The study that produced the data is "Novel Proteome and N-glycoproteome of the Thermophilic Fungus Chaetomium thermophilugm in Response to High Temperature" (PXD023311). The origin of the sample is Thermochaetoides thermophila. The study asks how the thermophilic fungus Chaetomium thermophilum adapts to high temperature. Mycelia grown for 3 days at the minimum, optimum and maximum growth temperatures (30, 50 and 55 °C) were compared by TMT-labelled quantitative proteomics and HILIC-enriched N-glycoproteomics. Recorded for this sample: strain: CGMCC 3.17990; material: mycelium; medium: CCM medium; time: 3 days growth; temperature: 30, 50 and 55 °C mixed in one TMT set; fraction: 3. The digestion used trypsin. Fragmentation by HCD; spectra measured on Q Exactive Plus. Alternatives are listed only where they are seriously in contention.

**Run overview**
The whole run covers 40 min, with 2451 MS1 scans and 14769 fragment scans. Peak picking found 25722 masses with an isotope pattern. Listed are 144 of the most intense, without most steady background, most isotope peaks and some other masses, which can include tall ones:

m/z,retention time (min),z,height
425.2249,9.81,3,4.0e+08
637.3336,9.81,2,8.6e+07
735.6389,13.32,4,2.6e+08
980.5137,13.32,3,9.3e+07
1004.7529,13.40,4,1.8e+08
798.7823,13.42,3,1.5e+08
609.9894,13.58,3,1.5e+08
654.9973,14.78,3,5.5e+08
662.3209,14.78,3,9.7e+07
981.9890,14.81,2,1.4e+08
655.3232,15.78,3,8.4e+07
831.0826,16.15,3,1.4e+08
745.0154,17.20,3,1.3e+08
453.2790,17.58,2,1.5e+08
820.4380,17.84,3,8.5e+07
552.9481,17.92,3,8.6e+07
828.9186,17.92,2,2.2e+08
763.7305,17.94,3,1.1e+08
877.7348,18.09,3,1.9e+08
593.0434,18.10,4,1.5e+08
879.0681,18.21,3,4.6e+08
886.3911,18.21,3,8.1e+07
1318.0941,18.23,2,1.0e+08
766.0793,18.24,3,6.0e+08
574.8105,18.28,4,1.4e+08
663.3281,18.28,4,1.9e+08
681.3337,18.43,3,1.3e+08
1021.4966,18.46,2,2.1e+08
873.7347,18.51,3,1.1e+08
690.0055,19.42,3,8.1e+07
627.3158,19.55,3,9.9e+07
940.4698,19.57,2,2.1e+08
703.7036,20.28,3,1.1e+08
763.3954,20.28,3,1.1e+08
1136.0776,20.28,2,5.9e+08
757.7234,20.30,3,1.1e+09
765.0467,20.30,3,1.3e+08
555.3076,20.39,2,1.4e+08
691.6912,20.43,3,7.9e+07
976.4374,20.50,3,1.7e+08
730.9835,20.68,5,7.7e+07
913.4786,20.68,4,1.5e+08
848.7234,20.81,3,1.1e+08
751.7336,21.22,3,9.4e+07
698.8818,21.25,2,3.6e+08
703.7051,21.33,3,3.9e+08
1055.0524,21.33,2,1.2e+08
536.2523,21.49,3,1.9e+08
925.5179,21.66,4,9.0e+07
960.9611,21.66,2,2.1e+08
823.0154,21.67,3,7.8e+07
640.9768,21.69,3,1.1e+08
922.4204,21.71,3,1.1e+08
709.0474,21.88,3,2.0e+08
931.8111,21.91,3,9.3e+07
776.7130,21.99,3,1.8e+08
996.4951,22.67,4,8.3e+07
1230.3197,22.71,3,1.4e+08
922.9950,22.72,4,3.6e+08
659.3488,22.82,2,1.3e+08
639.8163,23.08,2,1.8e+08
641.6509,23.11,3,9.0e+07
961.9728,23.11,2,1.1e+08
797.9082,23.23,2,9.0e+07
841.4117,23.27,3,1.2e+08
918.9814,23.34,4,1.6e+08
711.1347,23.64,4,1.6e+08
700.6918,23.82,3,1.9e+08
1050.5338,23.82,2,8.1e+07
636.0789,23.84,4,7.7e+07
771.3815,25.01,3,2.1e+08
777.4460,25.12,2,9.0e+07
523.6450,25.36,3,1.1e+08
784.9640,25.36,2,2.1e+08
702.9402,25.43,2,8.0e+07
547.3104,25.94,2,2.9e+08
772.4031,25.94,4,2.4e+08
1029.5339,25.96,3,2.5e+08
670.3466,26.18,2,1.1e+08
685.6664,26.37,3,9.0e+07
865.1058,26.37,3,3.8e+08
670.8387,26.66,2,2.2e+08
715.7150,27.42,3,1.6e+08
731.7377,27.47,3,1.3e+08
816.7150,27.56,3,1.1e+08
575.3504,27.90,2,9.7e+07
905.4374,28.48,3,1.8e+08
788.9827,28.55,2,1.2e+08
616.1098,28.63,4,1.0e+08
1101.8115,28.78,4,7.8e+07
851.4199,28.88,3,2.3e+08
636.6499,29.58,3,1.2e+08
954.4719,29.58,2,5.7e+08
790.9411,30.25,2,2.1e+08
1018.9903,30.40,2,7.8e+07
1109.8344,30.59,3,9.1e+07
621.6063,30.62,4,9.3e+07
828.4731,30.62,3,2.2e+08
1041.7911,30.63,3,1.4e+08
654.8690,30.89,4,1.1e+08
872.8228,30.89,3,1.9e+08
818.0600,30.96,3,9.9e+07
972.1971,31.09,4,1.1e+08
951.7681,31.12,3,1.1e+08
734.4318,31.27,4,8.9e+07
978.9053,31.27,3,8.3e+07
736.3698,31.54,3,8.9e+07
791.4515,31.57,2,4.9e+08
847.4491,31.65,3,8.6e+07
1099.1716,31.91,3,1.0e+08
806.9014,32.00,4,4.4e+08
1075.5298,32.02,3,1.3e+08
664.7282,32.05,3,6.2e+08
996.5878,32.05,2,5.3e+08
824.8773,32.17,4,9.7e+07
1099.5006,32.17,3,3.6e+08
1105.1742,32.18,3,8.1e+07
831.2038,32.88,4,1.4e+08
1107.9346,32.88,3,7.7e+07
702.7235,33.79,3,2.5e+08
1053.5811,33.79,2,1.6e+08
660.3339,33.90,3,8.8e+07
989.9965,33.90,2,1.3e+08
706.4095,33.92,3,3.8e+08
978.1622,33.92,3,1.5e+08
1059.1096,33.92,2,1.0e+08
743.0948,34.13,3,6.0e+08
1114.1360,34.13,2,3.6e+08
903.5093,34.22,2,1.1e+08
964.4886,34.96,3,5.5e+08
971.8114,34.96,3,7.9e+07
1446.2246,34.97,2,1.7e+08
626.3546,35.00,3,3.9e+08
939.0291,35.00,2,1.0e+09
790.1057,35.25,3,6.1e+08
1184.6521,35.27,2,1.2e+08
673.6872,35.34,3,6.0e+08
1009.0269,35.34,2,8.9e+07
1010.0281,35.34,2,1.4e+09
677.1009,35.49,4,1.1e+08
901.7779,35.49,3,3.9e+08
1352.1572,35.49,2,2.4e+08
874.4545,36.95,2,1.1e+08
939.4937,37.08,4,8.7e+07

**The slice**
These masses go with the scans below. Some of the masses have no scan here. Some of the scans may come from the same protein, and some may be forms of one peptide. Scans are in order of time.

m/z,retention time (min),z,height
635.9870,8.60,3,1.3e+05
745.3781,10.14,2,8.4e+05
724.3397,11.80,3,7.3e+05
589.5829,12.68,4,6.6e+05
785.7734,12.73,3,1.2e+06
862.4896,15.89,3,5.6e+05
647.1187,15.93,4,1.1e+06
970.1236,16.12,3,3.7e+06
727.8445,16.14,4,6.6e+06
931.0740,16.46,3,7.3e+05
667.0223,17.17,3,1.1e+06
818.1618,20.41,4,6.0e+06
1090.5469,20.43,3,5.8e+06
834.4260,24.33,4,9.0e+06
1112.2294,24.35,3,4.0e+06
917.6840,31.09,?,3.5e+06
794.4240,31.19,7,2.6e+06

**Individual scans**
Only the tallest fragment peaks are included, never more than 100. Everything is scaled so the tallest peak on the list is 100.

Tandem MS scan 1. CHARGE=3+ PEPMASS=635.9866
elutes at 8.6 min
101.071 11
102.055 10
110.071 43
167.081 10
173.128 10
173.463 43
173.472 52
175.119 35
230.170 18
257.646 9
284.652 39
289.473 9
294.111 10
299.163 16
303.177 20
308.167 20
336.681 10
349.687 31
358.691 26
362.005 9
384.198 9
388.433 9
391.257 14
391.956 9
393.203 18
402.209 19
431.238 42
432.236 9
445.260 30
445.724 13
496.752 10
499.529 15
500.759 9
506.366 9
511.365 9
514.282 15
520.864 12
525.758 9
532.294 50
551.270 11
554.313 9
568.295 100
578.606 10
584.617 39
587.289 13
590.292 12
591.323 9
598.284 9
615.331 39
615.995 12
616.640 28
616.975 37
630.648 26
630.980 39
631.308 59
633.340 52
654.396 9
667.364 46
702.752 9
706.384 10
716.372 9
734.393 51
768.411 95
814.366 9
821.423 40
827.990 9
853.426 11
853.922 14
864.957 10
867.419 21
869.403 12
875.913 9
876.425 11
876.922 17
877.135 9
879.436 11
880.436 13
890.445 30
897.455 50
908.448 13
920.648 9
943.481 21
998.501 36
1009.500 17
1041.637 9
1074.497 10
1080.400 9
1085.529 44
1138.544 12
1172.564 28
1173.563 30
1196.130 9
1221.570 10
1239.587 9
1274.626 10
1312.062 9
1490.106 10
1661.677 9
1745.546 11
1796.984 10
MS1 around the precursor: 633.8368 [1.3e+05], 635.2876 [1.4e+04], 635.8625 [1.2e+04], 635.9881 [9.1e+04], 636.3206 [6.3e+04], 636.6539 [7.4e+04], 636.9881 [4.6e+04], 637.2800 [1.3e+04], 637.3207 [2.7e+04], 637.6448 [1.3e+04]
Leading candidate: [TMT6plex]-SGASTTSSTETVHQQR (confidence 99%)
Protein: Uncharacterized protein (CTHT_0024910, G0S5N6, Chaetomium thermophilum)
Assigned peaks: 101.071 (immonium Q), 102.055 (immonium E), 110.071 (immonium H), 175.119 (y1), 230.170 (intact tag), 284.652 (y4 2+), 303.177 (y2), 431.238 (y3), 445.260 (b3), 514.282 (b4-H2O), 532.294 (b4), 551.270 (y4-NH3), 568.295 (y4), 615.331 (b5-H2O), 633.340 (b5), 667.364 (y5), 716.372 (b6-H2O), 734.393 (b6), 768.411 (y6), 821.423 (b7), 879.436 (y7-H2O), 880.436 (y7-NH3), 890.445 (b8-H2O), 897.455 (y7), 908.448 (b8), 998.501 (y8), 1009.500 (b9), 1085.529 (y9), 1138.544 (b10), 1172.564 (y10), 1173.563 (y10 isotope), 1221.570 (b11-H2O), 1239.587 (b11)

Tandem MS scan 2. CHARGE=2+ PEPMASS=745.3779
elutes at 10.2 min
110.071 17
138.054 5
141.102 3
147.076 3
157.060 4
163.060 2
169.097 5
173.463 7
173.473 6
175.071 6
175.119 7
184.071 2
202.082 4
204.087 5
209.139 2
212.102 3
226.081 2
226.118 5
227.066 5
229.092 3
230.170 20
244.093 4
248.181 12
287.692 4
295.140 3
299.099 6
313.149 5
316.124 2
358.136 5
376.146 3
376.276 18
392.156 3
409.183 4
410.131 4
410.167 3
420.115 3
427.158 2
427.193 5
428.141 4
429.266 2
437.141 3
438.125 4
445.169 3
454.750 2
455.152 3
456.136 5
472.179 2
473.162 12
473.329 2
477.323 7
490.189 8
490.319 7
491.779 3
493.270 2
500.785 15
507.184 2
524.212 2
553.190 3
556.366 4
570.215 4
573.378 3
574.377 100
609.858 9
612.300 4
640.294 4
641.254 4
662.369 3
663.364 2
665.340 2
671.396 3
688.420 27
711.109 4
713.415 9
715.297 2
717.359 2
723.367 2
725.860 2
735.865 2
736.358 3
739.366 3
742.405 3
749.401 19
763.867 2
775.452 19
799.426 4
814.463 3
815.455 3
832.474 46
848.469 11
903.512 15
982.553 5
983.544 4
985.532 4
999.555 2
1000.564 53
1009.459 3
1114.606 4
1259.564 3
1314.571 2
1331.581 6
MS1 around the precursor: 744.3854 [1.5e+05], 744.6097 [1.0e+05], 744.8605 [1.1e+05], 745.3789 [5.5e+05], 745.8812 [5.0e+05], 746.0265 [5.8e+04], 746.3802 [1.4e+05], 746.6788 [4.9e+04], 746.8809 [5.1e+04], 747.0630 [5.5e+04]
Leading candidate: SSSNNPAGSNPTK[TMT6plex] (confidence 99%)
Protein: Uncharacterized protein (CTHT_0070440, G0SHL3, Chaetomium thermophilum)
Assigned peaks: 141.102 (internal-PA-CO), 147.076 (a2), 157.060 (b2-H2O), 169.097 (internal-PA), 175.071 (b2), 184.071 (internal-SN-H2O), 202.082 (internal-SN), 212.102 (internal-NP), 226.118 (internal-PAG), 229.092 (internal-NN), 230.170 (intact tag), 244.093 (b3-H2O), 295.140 (internal-NPT-H2O), 313.149 (internal-NPT), 316.124 (internal-SNN), 358.136 (b4-H2O), 376.146 (b4), 376.276 (y1), 427.193 (internal-PAGSN), 472.179 (b5-H2O), 473.162 (b5-NH3), 477.323 (y2), 490.189 (b5), 491.779 (y8-H2O 2+), 500.785 (y8 2+), 556.366 (y3-H2O), 570.215 (b6-NH3), 574.377 (y3), 641.254 (b7-NH3), 671.396 (y4-NH3), 688.420 (y4), 715.297 (b8), 775.452 (y5), 814.463 (y6-H2O), 832.474 (y6), 903.512 (y7), 982.553 (y8-H2O), 983.544 (y8-NH3), 1000.564 (y8), 1114.606 (y9)

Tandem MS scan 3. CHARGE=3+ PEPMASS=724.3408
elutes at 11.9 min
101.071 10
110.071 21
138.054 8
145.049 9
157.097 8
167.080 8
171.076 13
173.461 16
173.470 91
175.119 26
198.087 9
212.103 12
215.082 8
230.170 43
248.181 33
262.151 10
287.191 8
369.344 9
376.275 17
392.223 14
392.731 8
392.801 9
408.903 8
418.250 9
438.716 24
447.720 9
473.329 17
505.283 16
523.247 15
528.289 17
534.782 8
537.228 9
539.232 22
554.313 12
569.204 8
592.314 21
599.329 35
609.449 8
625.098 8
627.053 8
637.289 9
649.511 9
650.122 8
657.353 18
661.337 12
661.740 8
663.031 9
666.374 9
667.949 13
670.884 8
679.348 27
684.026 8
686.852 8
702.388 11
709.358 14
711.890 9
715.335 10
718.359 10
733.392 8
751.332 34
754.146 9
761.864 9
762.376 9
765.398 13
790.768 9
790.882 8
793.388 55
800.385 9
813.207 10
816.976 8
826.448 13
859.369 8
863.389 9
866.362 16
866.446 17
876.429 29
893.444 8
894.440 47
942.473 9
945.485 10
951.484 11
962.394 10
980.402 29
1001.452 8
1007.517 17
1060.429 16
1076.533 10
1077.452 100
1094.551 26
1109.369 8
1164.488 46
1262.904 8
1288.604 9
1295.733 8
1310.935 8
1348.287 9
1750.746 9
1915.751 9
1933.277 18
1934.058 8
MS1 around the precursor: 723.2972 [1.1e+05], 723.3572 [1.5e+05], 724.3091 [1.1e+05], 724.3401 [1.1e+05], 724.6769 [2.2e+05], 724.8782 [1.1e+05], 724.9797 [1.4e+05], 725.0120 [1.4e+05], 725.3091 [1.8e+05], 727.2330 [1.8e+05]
Leading candidate: [TMT6plex]-STSSSNTLSPNDNNSSSSR (confidence 99%)
Protein: RING-type E3 ubiquitin transferase (CTHT_0029990, G0S8I3, Chaetomium thermophilum)
Assigned peaks: 175.119 (y1), 230.170 (intact tag), 262.151 (y2), 418.250 (b2), 505.283 (b3), 523.247 (y5), 539.232 (y10 2+), 592.314 (b4), 637.289 (y6), 661.337 (b5-H2O), 679.348 (b5), 751.332 (y7), 765.398 (a6), 793.388 (b6), 866.362 (y8), 866.446 (a7), 876.429 (b7-H2O), 894.440 (b7), 962.394 (y9-H2O), 980.402 (y9), 1007.517 (b8), 1060.429 (y10-NH3), 1076.533 (b9-H2O), 1077.452 (y10), 1094.551 (b9), 1164.488 (y11)

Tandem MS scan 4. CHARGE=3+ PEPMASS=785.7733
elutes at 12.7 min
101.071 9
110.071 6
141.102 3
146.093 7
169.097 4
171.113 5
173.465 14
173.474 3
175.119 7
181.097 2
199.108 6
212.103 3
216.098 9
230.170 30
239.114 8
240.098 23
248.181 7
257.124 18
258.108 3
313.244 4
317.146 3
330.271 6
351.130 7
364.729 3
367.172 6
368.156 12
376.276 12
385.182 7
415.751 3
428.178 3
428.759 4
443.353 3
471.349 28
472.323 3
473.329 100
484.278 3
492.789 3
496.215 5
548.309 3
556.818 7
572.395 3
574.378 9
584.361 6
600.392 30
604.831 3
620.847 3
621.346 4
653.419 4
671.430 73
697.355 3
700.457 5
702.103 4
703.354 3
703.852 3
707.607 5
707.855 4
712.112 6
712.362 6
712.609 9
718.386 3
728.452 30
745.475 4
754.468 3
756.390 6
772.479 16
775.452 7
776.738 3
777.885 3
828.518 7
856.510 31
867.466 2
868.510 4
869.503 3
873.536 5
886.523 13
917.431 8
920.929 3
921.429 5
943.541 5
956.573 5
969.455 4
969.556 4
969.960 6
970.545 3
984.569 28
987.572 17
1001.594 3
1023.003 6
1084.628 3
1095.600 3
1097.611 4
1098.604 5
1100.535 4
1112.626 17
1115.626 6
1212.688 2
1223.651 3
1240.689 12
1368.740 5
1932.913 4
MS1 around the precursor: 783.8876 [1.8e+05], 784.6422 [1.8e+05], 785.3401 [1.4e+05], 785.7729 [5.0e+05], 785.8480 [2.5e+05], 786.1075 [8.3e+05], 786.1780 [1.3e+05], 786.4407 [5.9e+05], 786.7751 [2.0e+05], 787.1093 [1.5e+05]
Leading candidate: K[TMT6plex]LEQQQQQQTNTPTPK[TMT6plex] (confidence 98%)
Protein: Putative transcription elongation factor (CTHT_0060860, G0SF55, Chaetomium thermophilum)
Assigned peaks: 101.071 (immonium Q), 171.113 (internal-TP-CO), 181.097 (internal-TP-H2O), 199.108 (internal-TP), 216.098 (internal-TN), 230.170 (intact tag), 240.098 (internal-EQ-H2O), 257.124 (internal-QQ), 258.108 (internal-EQ), 317.146 (internal-TNT), 330.271 (a1), 364.729 (b4 2+), 376.276 (y1), 385.182 (internal-QQQ), 428.759 (b5 2+), 443.353 (a2), 471.349 (b2), 473.329 (y2), 484.278 (b6-NH3 2+), 492.789 (b6 2+), 548.309 (b7-NH3 2+), 556.818 (b7 2+), 572.395 (a3), 574.378 (y3), 600.392 (b3), 620.847 (b8 2+), 621.346 (b8 2+ isotope), 653.419 (y4-H2O), 671.430 (y4), 700.457 (a4), 728.452 (b4), 754.468 (y5-H2O), 772.479 (y5), 828.518 (a5), 856.510 (b5), 868.510 (y6-H2O), 869.503 (y6-NH3), 886.523 (y6), 956.573 (a6), 969.556 (y7-H2O), 970.545 (y7-NH3), 984.569 (b6), 987.572 (y7), 1084.628 (a7), 1095.600 (b7-NH3), 1097.611 (y8-H2O), 1098.604 (y8-NH3), 1112.626 (b7), 1115.626 (y8), 1212.688 (a8), 1223.651 (b8-NH3), 1240.689 (b8), 1368.740 (b9)

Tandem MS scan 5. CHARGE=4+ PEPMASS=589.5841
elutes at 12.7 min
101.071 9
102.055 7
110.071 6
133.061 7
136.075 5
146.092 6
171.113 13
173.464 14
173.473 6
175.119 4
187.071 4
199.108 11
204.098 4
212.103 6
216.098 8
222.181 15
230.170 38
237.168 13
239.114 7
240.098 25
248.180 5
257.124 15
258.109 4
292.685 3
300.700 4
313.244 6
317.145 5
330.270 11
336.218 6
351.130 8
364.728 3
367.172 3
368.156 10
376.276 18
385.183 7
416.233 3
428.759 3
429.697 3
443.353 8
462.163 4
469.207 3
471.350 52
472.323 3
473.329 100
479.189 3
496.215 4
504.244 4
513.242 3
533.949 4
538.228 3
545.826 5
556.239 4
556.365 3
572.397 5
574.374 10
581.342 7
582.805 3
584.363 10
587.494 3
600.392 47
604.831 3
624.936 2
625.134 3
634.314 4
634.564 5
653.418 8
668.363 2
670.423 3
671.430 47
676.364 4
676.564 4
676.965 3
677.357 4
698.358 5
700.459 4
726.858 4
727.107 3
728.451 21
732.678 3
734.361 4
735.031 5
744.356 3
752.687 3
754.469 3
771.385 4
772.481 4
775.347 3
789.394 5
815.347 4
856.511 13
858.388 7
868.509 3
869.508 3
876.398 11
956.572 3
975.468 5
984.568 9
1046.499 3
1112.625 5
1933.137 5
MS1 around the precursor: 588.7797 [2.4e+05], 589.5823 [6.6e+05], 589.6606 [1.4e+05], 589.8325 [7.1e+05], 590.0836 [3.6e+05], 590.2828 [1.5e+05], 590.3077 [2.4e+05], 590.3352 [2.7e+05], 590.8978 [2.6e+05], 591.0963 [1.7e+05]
Same neutral mass as scan 4, in a different charge state and at about the same time. Recurring here: that scan's b5 2+, b6, b7, y1, y2, y3, y4 and y5.
Leading candidate: K[TMT6plex]LEQQQQQQTNTPTPK[TMT6plex] (confidence 98%)
Protein: Putative transcription elongation factor (CTHT_0060860, G0SF55, Chaetomium thermophilum)
Assigned peaks: 101.071 (immonium Q), 102.055 (immonium E), 171.113 (internal-TP-CO), 199.108 (internal-TP), 216.098 (internal-TN), 230.170 (intact tag), 237.168 (y2 2+), 240.098 (internal-EQ-H2O), 257.124 (internal-QQ), 258.109 (internal-EQ), 300.700 (b3 2+), 317.145 (internal-TNT), 330.270 (a1), 336.218 (y4 2+), 364.728 (b4 2+), 376.276 (y1), 385.183 (internal-QQQ), 428.759 (b5 2+), 443.353 (a2), 471.350 (b2), 473.329 (y2), 513.242 (internal-QQQQ), 556.365 (y3-H2O), 572.397 (a3), 574.374 (y3), 600.392 (b3), 653.418 (y4-H2O), 671.430 (y4), 676.364 (b9-NH3 2+), 700.459 (a4), 728.451 (b4), 754.469 (y5-H2O), 772.481 (y5), 856.511 (b5), 868.509 (y6-H2O), 956.572 (a6), 984.568 (b6), 1112.625 (b7)

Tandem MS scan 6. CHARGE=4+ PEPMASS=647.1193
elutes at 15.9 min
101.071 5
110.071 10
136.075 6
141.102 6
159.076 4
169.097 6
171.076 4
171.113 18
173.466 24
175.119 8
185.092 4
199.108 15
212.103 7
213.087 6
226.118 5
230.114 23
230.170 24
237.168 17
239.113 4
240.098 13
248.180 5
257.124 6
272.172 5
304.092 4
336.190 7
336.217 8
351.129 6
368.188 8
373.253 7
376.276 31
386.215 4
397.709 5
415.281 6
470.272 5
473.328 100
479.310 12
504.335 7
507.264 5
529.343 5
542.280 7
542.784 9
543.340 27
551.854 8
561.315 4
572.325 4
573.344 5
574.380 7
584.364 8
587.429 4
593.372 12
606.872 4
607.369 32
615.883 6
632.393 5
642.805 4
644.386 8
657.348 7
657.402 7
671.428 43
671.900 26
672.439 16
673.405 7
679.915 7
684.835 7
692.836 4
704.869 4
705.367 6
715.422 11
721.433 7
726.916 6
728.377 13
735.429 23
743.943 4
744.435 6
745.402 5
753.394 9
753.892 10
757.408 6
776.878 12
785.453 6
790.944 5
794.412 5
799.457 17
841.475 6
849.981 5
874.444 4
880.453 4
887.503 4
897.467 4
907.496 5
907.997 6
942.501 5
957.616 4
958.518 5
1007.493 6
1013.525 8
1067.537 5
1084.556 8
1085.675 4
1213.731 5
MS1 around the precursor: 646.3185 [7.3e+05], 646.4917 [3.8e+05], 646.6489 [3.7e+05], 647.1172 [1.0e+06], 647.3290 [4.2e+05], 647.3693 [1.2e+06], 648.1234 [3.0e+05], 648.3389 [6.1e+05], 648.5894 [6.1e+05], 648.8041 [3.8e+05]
Relative to scan 5, the neutral mass is about 230.14 Da heavier. Shared peaks include that scan's y1, y2, y2 2+, y3, y4 and y4 2+.
Leading candidate: [TMT6plex]-K[TMT6plex]LEQQQQQQTN[Deamidated]TPTPK[TMT6plex] (confidence 95%)
Protein: Putative transcription elongation factor (CTHT_0060860, G0SF55, Chaetomium thermophilum)
Assigned peaks: 101.071 (immonium Q), 230.170 (intact tag), 237.168 (y2 2+), 336.217 (y4 2+), 376.276 (y1), 415.281 (b3 2+), 473.328 (y2), 479.310 (b4 2+), 543.340 (b5 2+), 574.380 (y3), 587.429 (b1), 607.369 (b6 2+), 671.428 (y4), 726.916 (b8-NH3 2+), 735.429 (b8 2+), 790.944 (b9-NH3 2+), 799.457 (b9 2+), 841.475 (b10-NH3 2+), 849.981 (b10 2+), 887.503 (y6), 907.496 (b11 2+), 907.997 (b11 2+ isotope), 957.616 (b4), 1085.675 (b5), 1213.731 (b6)

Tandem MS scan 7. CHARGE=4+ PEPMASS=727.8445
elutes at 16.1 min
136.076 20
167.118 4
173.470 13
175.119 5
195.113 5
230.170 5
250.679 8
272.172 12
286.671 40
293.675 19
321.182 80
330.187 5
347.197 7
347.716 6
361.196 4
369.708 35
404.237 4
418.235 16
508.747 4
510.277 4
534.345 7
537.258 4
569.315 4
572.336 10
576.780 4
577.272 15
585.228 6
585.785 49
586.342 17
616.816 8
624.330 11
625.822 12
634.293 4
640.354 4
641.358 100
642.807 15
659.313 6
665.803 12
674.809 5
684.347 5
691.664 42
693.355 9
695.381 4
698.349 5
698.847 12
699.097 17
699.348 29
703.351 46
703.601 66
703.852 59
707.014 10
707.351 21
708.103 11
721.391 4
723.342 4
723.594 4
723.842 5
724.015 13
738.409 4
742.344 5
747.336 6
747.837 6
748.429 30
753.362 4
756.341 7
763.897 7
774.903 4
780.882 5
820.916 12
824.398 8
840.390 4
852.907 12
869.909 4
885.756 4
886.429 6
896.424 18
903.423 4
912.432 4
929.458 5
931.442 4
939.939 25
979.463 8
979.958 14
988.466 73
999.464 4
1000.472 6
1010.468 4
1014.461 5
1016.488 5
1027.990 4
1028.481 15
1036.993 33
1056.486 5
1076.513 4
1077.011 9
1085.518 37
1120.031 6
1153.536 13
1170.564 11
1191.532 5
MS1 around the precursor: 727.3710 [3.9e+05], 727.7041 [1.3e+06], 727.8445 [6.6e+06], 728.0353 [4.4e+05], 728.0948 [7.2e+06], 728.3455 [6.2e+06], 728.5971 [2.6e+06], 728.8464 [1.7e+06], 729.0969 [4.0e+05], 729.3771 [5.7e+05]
Leading candidate: [TMT6plex]-RADS[Phospho]PPPSSGSYLNPGSGGNDASRPR (confidence 99%)
Protein: RING-type E3 ubiquitin transferase (CTHT_0029990, G0S8I3, Chaetomium thermophilum)
Assigned peaks: 136.076 (immonium Y), 167.118 (internal-PP-CO), 175.119 (y1), 195.113 (internal-PP), 230.170 (intact tag), 272.172 (y2), 286.671 (b3 2+), 293.675 (y5 2+), 321.182 (b4-H3PO4 2+), 369.708 (b5-H3PO4 2+), 418.235 (b6-H3PO4 2+), 508.747 (y10 2+), 510.277 (b8-H3PO4 2+), 537.258 (y11 2+), 569.315 (y5-NH3), 572.336 (b3), 576.780 (y12-H2O 2+), 577.272 (y12-NH3 2+), 585.785 (y12 2+), 586.342 (y5), 625.822 (b11-H3PO4 2+), 634.293 (y13-NH3 2+), 641.358 (b4-H3PO4), 642.807 (y13 2+), 659.313 (y20 3+), 665.803 (b11-H2O 2+), 674.809 (b11 2+), 684.347 (y6-NH3), 691.664 (y21 3+), 699.348 (y14 2+), 703.351 (precursor-H3PO4 4+), 703.601 (precursor-H3PO4 4+ isotope), 703.852 (precursor-H3PO4 4+ 2nd isotope), 707.351 (b12-H3PO4 2+), 723.342 (precursor-H2O 4+), 723.594 (precursor-NH3 4+), 723.842 (precursor-NH3 4+ isotope), 724.015 (y22 3+), 738.409 (b5-H3PO4), 747.336 (b12-H2O 2+), 747.837 (b12-H2O 2+ isotope), 756.341 (b12 2+), 763.897 (b13-H3PO4 2+), 780.882 (y15 2+), 820.916 (b14-H3PO4 2+), 824.398 (y16 2+), 852.907 (y17 2+), 869.909 (b14 2+), 896.424 (y18 2+), 912.432 (y9-NH3), 929.458 (y9), 939.939 (y19 2+), 979.463 (y20-H2O 2+), 979.958 (y20-NH3 2+), 988.466 (y20 2+), 999.464 (y10-NH3), 1016.488 (y10), 1027.990 (y21-H2O 2+), 1028.481 (y21-NH3 2+), 1036.993 (y21 2+), 1056.486 (y11-NH3), 1076.513 (y22-H2O 2+), 1077.011 (y22-NH3 2+), 1085.518 (y22 2+), 1120.031 (y23-H3PO4 2+), 1153.536 (y12-NH3), 1170.564 (y12)

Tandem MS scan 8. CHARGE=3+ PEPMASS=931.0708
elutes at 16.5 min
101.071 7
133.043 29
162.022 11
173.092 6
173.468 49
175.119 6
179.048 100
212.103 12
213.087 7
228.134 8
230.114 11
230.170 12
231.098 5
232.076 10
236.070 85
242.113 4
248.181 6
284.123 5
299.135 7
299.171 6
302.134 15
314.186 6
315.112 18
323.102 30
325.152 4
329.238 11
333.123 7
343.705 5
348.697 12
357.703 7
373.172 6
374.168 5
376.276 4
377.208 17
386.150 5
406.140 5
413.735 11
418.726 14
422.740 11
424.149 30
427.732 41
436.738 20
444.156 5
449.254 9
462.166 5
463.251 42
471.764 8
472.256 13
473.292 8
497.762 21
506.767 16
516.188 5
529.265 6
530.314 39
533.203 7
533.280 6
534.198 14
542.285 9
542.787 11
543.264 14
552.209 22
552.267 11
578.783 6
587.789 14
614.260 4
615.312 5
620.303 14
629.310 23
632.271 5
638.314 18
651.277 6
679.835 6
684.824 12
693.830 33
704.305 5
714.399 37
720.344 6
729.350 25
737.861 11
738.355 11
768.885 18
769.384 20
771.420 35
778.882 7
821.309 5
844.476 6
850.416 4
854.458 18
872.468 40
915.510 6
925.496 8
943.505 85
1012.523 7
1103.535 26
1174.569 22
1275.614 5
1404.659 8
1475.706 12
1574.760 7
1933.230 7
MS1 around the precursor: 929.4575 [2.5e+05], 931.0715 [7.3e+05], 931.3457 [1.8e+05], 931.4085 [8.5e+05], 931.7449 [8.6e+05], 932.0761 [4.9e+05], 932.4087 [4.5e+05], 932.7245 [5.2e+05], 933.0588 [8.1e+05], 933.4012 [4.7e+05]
Leading candidate: no peptide assigned

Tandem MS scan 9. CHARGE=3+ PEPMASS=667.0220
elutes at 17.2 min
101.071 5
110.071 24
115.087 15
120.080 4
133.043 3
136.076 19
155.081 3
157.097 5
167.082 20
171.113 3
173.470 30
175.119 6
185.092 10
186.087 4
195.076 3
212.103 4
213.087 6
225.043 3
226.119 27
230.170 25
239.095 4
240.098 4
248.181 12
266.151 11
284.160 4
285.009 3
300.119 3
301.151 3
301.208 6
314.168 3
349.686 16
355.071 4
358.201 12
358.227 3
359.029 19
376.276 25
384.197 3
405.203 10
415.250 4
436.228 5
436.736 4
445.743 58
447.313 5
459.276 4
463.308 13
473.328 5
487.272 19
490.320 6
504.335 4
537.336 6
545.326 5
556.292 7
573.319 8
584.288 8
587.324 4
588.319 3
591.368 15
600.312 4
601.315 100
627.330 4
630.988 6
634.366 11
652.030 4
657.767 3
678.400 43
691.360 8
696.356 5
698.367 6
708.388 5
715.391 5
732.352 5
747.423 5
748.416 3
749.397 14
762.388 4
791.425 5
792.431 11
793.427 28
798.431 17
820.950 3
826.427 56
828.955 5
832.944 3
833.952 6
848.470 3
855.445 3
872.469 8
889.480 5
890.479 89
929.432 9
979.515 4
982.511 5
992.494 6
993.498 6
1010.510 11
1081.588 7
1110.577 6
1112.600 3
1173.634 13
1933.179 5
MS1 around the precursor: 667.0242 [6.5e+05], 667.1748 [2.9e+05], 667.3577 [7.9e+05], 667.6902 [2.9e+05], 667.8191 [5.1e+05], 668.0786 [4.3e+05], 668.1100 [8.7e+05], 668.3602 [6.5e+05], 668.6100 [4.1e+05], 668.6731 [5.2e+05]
Leading candidate: [TMT6plex]-AGENPQPSVPN[Deamidated]SQSK[TMT6plex] (confidence 99%)
Protein: Uracil catabolism protein (CTHT_0027580, G0S764, Chaetomium thermophilum)
Assigned peaks: 101.071 (immonium Q), 157.097 (internal-PS-CO), 167.082 (internal-PS-H2O), 185.092 (internal-PS), 212.103 (internal-NP), 213.087 (internal-PN[Deamidated]), 226.119 (internal-PQ), 230.170 (intact tag), 266.151 (internal-PSV-H2O), 284.160 (internal-PSV), 300.119 (internal-PN[Deamidated]S), 301.208 (b1), 358.227 (b2), 376.276 (y1), 436.736 (y6-H2O 2+), 445.743 (y6 2+), 459.276 (a3), 463.308 (y2), 487.272 (b3), 573.319 (a4), 584.288 (b4-NH3), 587.324 (y9 2+), 591.368 (y3), 601.315 (b4), 678.400 (y4), 691.360 (y11-NH3 2+), 698.367 (b5), 793.427 (y5), 798.431 (a6), 826.427 (b6), 872.469 (y6-H2O), 890.479 (y6), 982.511 (a8), 992.494 (b8-H2O), 993.498 (b8-H2O isotope), 1010.510 (b8), 1173.634 (y9)

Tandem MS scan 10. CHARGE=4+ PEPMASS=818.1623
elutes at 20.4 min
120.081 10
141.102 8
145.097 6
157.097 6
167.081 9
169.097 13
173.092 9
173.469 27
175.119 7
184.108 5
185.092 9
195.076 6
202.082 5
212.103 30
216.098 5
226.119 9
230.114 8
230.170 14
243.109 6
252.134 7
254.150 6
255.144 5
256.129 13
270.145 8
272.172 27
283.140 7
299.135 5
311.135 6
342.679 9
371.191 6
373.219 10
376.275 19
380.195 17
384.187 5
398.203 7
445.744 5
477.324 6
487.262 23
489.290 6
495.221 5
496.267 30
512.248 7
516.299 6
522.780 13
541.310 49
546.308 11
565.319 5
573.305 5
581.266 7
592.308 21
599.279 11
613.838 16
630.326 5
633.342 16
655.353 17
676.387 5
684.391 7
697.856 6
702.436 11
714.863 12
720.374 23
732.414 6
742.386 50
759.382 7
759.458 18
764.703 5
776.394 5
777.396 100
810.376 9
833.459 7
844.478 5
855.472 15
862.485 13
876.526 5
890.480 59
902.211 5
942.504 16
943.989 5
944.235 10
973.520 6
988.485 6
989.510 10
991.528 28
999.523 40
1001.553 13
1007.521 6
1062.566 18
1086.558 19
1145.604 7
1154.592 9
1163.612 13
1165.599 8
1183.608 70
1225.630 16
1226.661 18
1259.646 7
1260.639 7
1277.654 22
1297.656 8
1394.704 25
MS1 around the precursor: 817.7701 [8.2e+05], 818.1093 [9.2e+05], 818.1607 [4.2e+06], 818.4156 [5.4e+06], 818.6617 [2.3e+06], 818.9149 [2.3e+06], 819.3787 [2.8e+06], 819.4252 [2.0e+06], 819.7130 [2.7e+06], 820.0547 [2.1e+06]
Leading candidate: [TMT6plex]-ASTGSSGITATNPATQNSPNPSGSLSNPATPR (confidence 99%)
Protein: MIOS-like alpha-solenoid domain-containing protein (CTHT_0025440, G0S5Z2, Chaetomium thermophilum)
Assigned peaks: 141.102 (internal-PA-CO), 145.097 (internal-TA-CO), 157.097 (internal-SP-CO), 167.081 (internal-SP-H2O), 169.097 (internal-PA), 173.092 (internal-TA), 175.119 (y1), 184.108 (internal-NP-CO), 185.092 (internal-SP), 202.082 (internal-NS), 212.103 (internal-NP), 216.098 (internal-TN), 230.114 (internal-TQ), 230.170 (intact tag), 243.109 (internal-QN), 252.134 (internal-PAT-H2O), 255.144 (y2-NH3), 270.145 (internal-PAT), 272.172 (y2), 283.140 (internal-NPA), 299.135 (internal-NSP), 373.219 (y3), 384.187 (internal-ATNP), 398.203 (internal-PATQ), 489.290 (b3), 512.248 (internal-PATQN), 541.310 (y5), 546.308 (b4), 592.308 (y12 2+), 599.279 (internal-PATQNS), 633.342 (b5), 655.353 (y6), 697.856 (y14 2+), 720.374 (b6), 742.386 (y7), 759.382 (b7-H2O), 777.396 (b7), 855.472 (y8), 862.485 (a8), 890.480 (b8), 942.504 (y9), 973.520 (b9-H2O), 988.485 (y20-NH3 2+), 991.528 (b9), 999.523 (y10), 1062.566 (b10), 1086.558 (y11), 1145.604 (b11-H2O), 1163.612 (b11), 1165.599 (y12-H2O), 1183.608 (y12), 1259.646 (b12-H2O), 1260.639 (b12-NH3), 1277.654 (b12), 1297.656 (y13), 1394.704 (y14)

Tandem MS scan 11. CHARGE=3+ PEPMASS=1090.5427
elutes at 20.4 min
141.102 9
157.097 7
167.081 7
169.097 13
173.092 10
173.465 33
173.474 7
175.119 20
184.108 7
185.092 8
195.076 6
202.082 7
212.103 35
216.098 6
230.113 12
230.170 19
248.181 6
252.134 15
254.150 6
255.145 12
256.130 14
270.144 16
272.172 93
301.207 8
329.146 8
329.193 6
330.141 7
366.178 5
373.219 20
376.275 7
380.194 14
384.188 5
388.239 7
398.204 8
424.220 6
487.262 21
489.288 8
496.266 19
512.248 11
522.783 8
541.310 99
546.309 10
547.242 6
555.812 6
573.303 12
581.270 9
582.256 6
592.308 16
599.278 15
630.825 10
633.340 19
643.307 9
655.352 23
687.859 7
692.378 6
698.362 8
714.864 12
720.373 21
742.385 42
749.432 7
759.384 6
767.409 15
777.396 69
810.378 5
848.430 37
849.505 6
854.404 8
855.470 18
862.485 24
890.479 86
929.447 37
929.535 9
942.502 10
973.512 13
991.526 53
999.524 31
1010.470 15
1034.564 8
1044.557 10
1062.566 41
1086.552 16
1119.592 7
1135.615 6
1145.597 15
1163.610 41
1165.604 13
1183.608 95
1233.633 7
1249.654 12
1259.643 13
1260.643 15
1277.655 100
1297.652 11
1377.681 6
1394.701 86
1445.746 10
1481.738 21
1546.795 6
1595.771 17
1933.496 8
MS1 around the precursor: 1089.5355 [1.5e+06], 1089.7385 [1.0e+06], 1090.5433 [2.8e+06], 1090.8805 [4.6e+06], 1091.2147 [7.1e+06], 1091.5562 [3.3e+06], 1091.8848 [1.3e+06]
Same neutral mass as scan 10, in a different charge state and at about the same time. The peaks in common include scan 10's y8, y9, y10, y11, y12, y12 2+, y13 and y14.
Leading candidate: [TMT6plex]-ASTGSSGITATNPATQNSPNPSGSLSNPATPR (confidence 99%)
Protein: MIOS-like alpha-solenoid domain-containing protein (CTHT_0025440, G0S5Z2, Chaetomium thermophilum)
Assigned peaks: 141.102 (internal-PA-CO), 157.097 (internal-SP-CO), 167.081 (internal-SP-H2O), 169.097 (internal-PA), 173.092 (internal-TA), 175.119 (y1), 184.108 (internal-NP-CO), 185.092 (internal-SP), 202.082 (internal-NS), 212.103 (internal-NP), 216.098 (internal-TN), 230.113 (internal-TQ), 230.170 (intact tag), 252.134 (internal-PAT-H2O), 255.145 (y2-NH3), 270.144 (internal-PAT), 272.172 (y2), 301.207 (b1), 329.146 (internal-PSGS), 330.141 (internal-QNS), 373.219 (y3), 384.188 (internal-ATNP), 388.239 (b2), 398.204 (internal-PATQ), 489.288 (b3), 512.248 (internal-PATQN), 541.310 (y5), 546.309 (b4), 592.308 (y12 2+), 599.278 (internal-PATQNS), 633.340 (b5), 655.352 (y6), 692.378 (a6), 720.373 (b6), 742.385 (y7), 759.384 (b7-H2O), 777.396 (b7), 855.470 (y8), 862.485 (a8), 890.479 (b8), 942.502 (y9), 973.512 (b9-H2O), 991.526 (b9), 999.524 (y10), 1034.564 (a10), 1044.557 (b10-H2O), 1062.566 (b10), 1086.552 (y11), 1135.615 (a11), 1145.597 (b11-H2O), 1163.610 (b11), 1165.604 (y12-H2O), 1183.608 (y12), 1249.654 (a12), 1259.643 (b12-H2O), 1260.643 (b12-H2O isotope), 1277.655 (b12), 1297.652 (y13), 1377.681 (y14-NH3), 1394.701 (y14), 1445.746 (b14), 1481.738 (y15), 1546.795 (b15), 1595.771 (y16)

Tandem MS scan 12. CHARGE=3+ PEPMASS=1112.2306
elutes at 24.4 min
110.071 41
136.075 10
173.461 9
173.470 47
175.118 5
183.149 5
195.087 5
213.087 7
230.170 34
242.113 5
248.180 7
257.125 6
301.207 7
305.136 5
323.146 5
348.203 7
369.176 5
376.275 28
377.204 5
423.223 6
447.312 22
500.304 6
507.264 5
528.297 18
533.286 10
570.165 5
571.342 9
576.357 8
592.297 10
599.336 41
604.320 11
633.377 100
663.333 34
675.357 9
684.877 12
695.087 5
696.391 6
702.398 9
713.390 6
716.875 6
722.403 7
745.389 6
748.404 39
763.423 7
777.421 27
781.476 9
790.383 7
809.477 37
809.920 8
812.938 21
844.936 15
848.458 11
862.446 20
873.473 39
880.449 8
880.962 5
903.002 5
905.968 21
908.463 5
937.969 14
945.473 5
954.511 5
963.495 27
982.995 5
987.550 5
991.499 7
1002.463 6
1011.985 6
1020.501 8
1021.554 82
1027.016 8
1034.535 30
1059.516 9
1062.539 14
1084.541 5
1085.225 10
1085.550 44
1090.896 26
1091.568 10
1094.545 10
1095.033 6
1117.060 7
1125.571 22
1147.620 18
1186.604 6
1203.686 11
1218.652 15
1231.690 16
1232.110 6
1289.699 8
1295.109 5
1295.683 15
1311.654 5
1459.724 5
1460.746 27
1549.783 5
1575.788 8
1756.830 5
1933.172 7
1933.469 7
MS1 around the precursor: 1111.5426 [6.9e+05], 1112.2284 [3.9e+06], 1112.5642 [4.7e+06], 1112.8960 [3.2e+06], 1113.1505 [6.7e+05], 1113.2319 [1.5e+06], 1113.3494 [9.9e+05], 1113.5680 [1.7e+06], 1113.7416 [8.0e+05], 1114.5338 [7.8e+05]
Leading candidate: [TMT6plex]-M[Oxidation]SQAPLPDPLHGQAAN[Deamidated]GNAALATNN[Deamidated]GEAK[TMT6plex] (confidence 99%)
Protein: Elongation of fatty acids protein (CTHT_0028400, G0S7J8, Chaetomium thermophilum)
Assigned peaks: 110.071 (immonium H), 195.087 (internal-HG), 213.087 (internal-PD), 230.170 (intact tag), 257.125 (internal-GQA), 323.146 (internal-HGQ), 348.203 (internal-PLH), 376.275 (y1), 377.204 (b1), 423.223 (internal-PLPD), 447.312 (y2), 528.297 (b3-CH4SO), 533.286 (internal-PLHGQ), 576.357 (y3), 592.297 (b3), 599.336 (b4-CH4SO), 604.320 (internal-PLHGQA), 633.377 (y4), 663.333 (b4), 696.391 (b5-CH4SO), 716.875 (b11 2+), 745.389 (b12 2+), 748.404 (y5), 809.477 (b6-CH4SO), 844.936 (b14 2+), 862.446 (y6), 873.473 (b6), 880.449 (b15 2+), 937.969 (b16 2+), 945.473 (y7-H2O), 963.495 (y7), 1011.985 (y19-NH3 2+), 1020.501 (y19 2+), 1021.554 (b8-CH4SO), 1034.535 (y8), 1085.550 (b8), 1090.896 (precursor-CH4SO 3+), 1094.545 (b20 2+), 1117.060 (y21-NH3 2+), 1125.571 (y21 2+), 1147.620 (y9), 1186.604 (b22 2+), 1218.652 (y10), 1231.690 (b10-CH4SO), 1289.699 (y11), 1295.683 (b10), 1460.746 (y13), 1575.788 (y14)

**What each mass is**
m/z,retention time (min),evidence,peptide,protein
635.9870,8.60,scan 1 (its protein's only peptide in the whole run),[TMT6plex]-SGASTTSSTETVHQQR,Uncharacterized protein (G0S5N6) (rests on one peptide)
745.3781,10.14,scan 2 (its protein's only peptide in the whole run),SSSNNPAGSNPTK[TMT6plex],Uncharacterized protein (G0SHL3) (rests on one peptide)
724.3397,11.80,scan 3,[TMT6plex]-STSSSNTLSPNDNNSSSSR,RING-type E3 ubiquitin transferase (G0S8I3)
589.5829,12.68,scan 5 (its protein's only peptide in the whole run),K[TMT6plex]LEQQQQQQTNTPTPK[TMT6plex],Putative transcription elongation factor (G0SF55) (rests on one peptide)
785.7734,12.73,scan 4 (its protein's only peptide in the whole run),K[TMT6plex]LEQQQQQQTNTPTPK[TMT6plex],Putative transcription elongation factor (G0SF55) (rests on one peptide)
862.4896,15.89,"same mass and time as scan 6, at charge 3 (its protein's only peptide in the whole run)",[TMT6plex]-K[TMT6plex]LEQQQQQQTN[Deamidated]TPTPK[TMT6plex],Putative transcription elongation factor (G0SF55) (rests on one peptide)
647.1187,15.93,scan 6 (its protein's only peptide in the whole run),[TMT6plex]-K[TMT6plex]LEQQQQQQTN[Deamidated]TPTPK[TMT6plex],Putative transcription elongation factor (G0SF55) (rests on one peptide)
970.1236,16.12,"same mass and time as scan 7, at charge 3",[TMT6plex]-RADS[Phospho]PPPSSGSYLNPGSGGNDASRPR,RING-type E3 ubiquitin transferase (G0S8I3)
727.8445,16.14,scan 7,[TMT6plex]-RADS[Phospho]PPPSSGSYLNPGSGGNDASRPR,RING-type E3 ubiquitin transferase (G0S8I3)
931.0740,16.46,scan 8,not assigned,-
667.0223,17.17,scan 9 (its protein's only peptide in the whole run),[TMT6plex]-AGENPQPSVPN[Deamidated]SQSK[TMT6plex],Uracil catabolism protein (G0S764) (rests on one peptide)
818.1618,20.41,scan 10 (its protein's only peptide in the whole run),[TMT6plex]-ASTGSSGITATNPATQNSPNPSGSLSNPATPR,MIOS-like alpha-solenoid domain-containing protein (G0S5Z2) (rests on one peptide)
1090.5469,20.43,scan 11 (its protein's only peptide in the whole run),[TMT6plex]-ASTGSSGITATNPATQNSPNPSGSLSNPATPR,MIOS-like alpha-solenoid domain-containing protein (G0S5Z2) (rests on one peptide)
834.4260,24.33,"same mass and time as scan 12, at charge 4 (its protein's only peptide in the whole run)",[TMT6plex]-M[Oxidation]SQAPLPDPLHGQAAN[Deamidated]GNAALATNN[Deamidated]GEAK[TMT6plex],Elongation of fatty acids protein (G0S7J8) (rests on one peptide)
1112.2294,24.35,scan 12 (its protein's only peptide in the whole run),[TMT6plex]-M[Oxidation]SQAPLPDPLHGQAAN[Deamidated]GNAALATNN[Deamidated]GEAK[TMT6plex],Elongation of fatty acids protein (G0S7J8) (rests on one peptide)
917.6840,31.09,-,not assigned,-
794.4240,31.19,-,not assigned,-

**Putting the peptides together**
- Scans 3 and 7: 2 peptides of RING-type E3 ubiquitin transferase (CTHT_0029990, G0S8I3, Chaetomium thermophilum). These scans cover residues 494-512 and 549-574 of its 637 residues.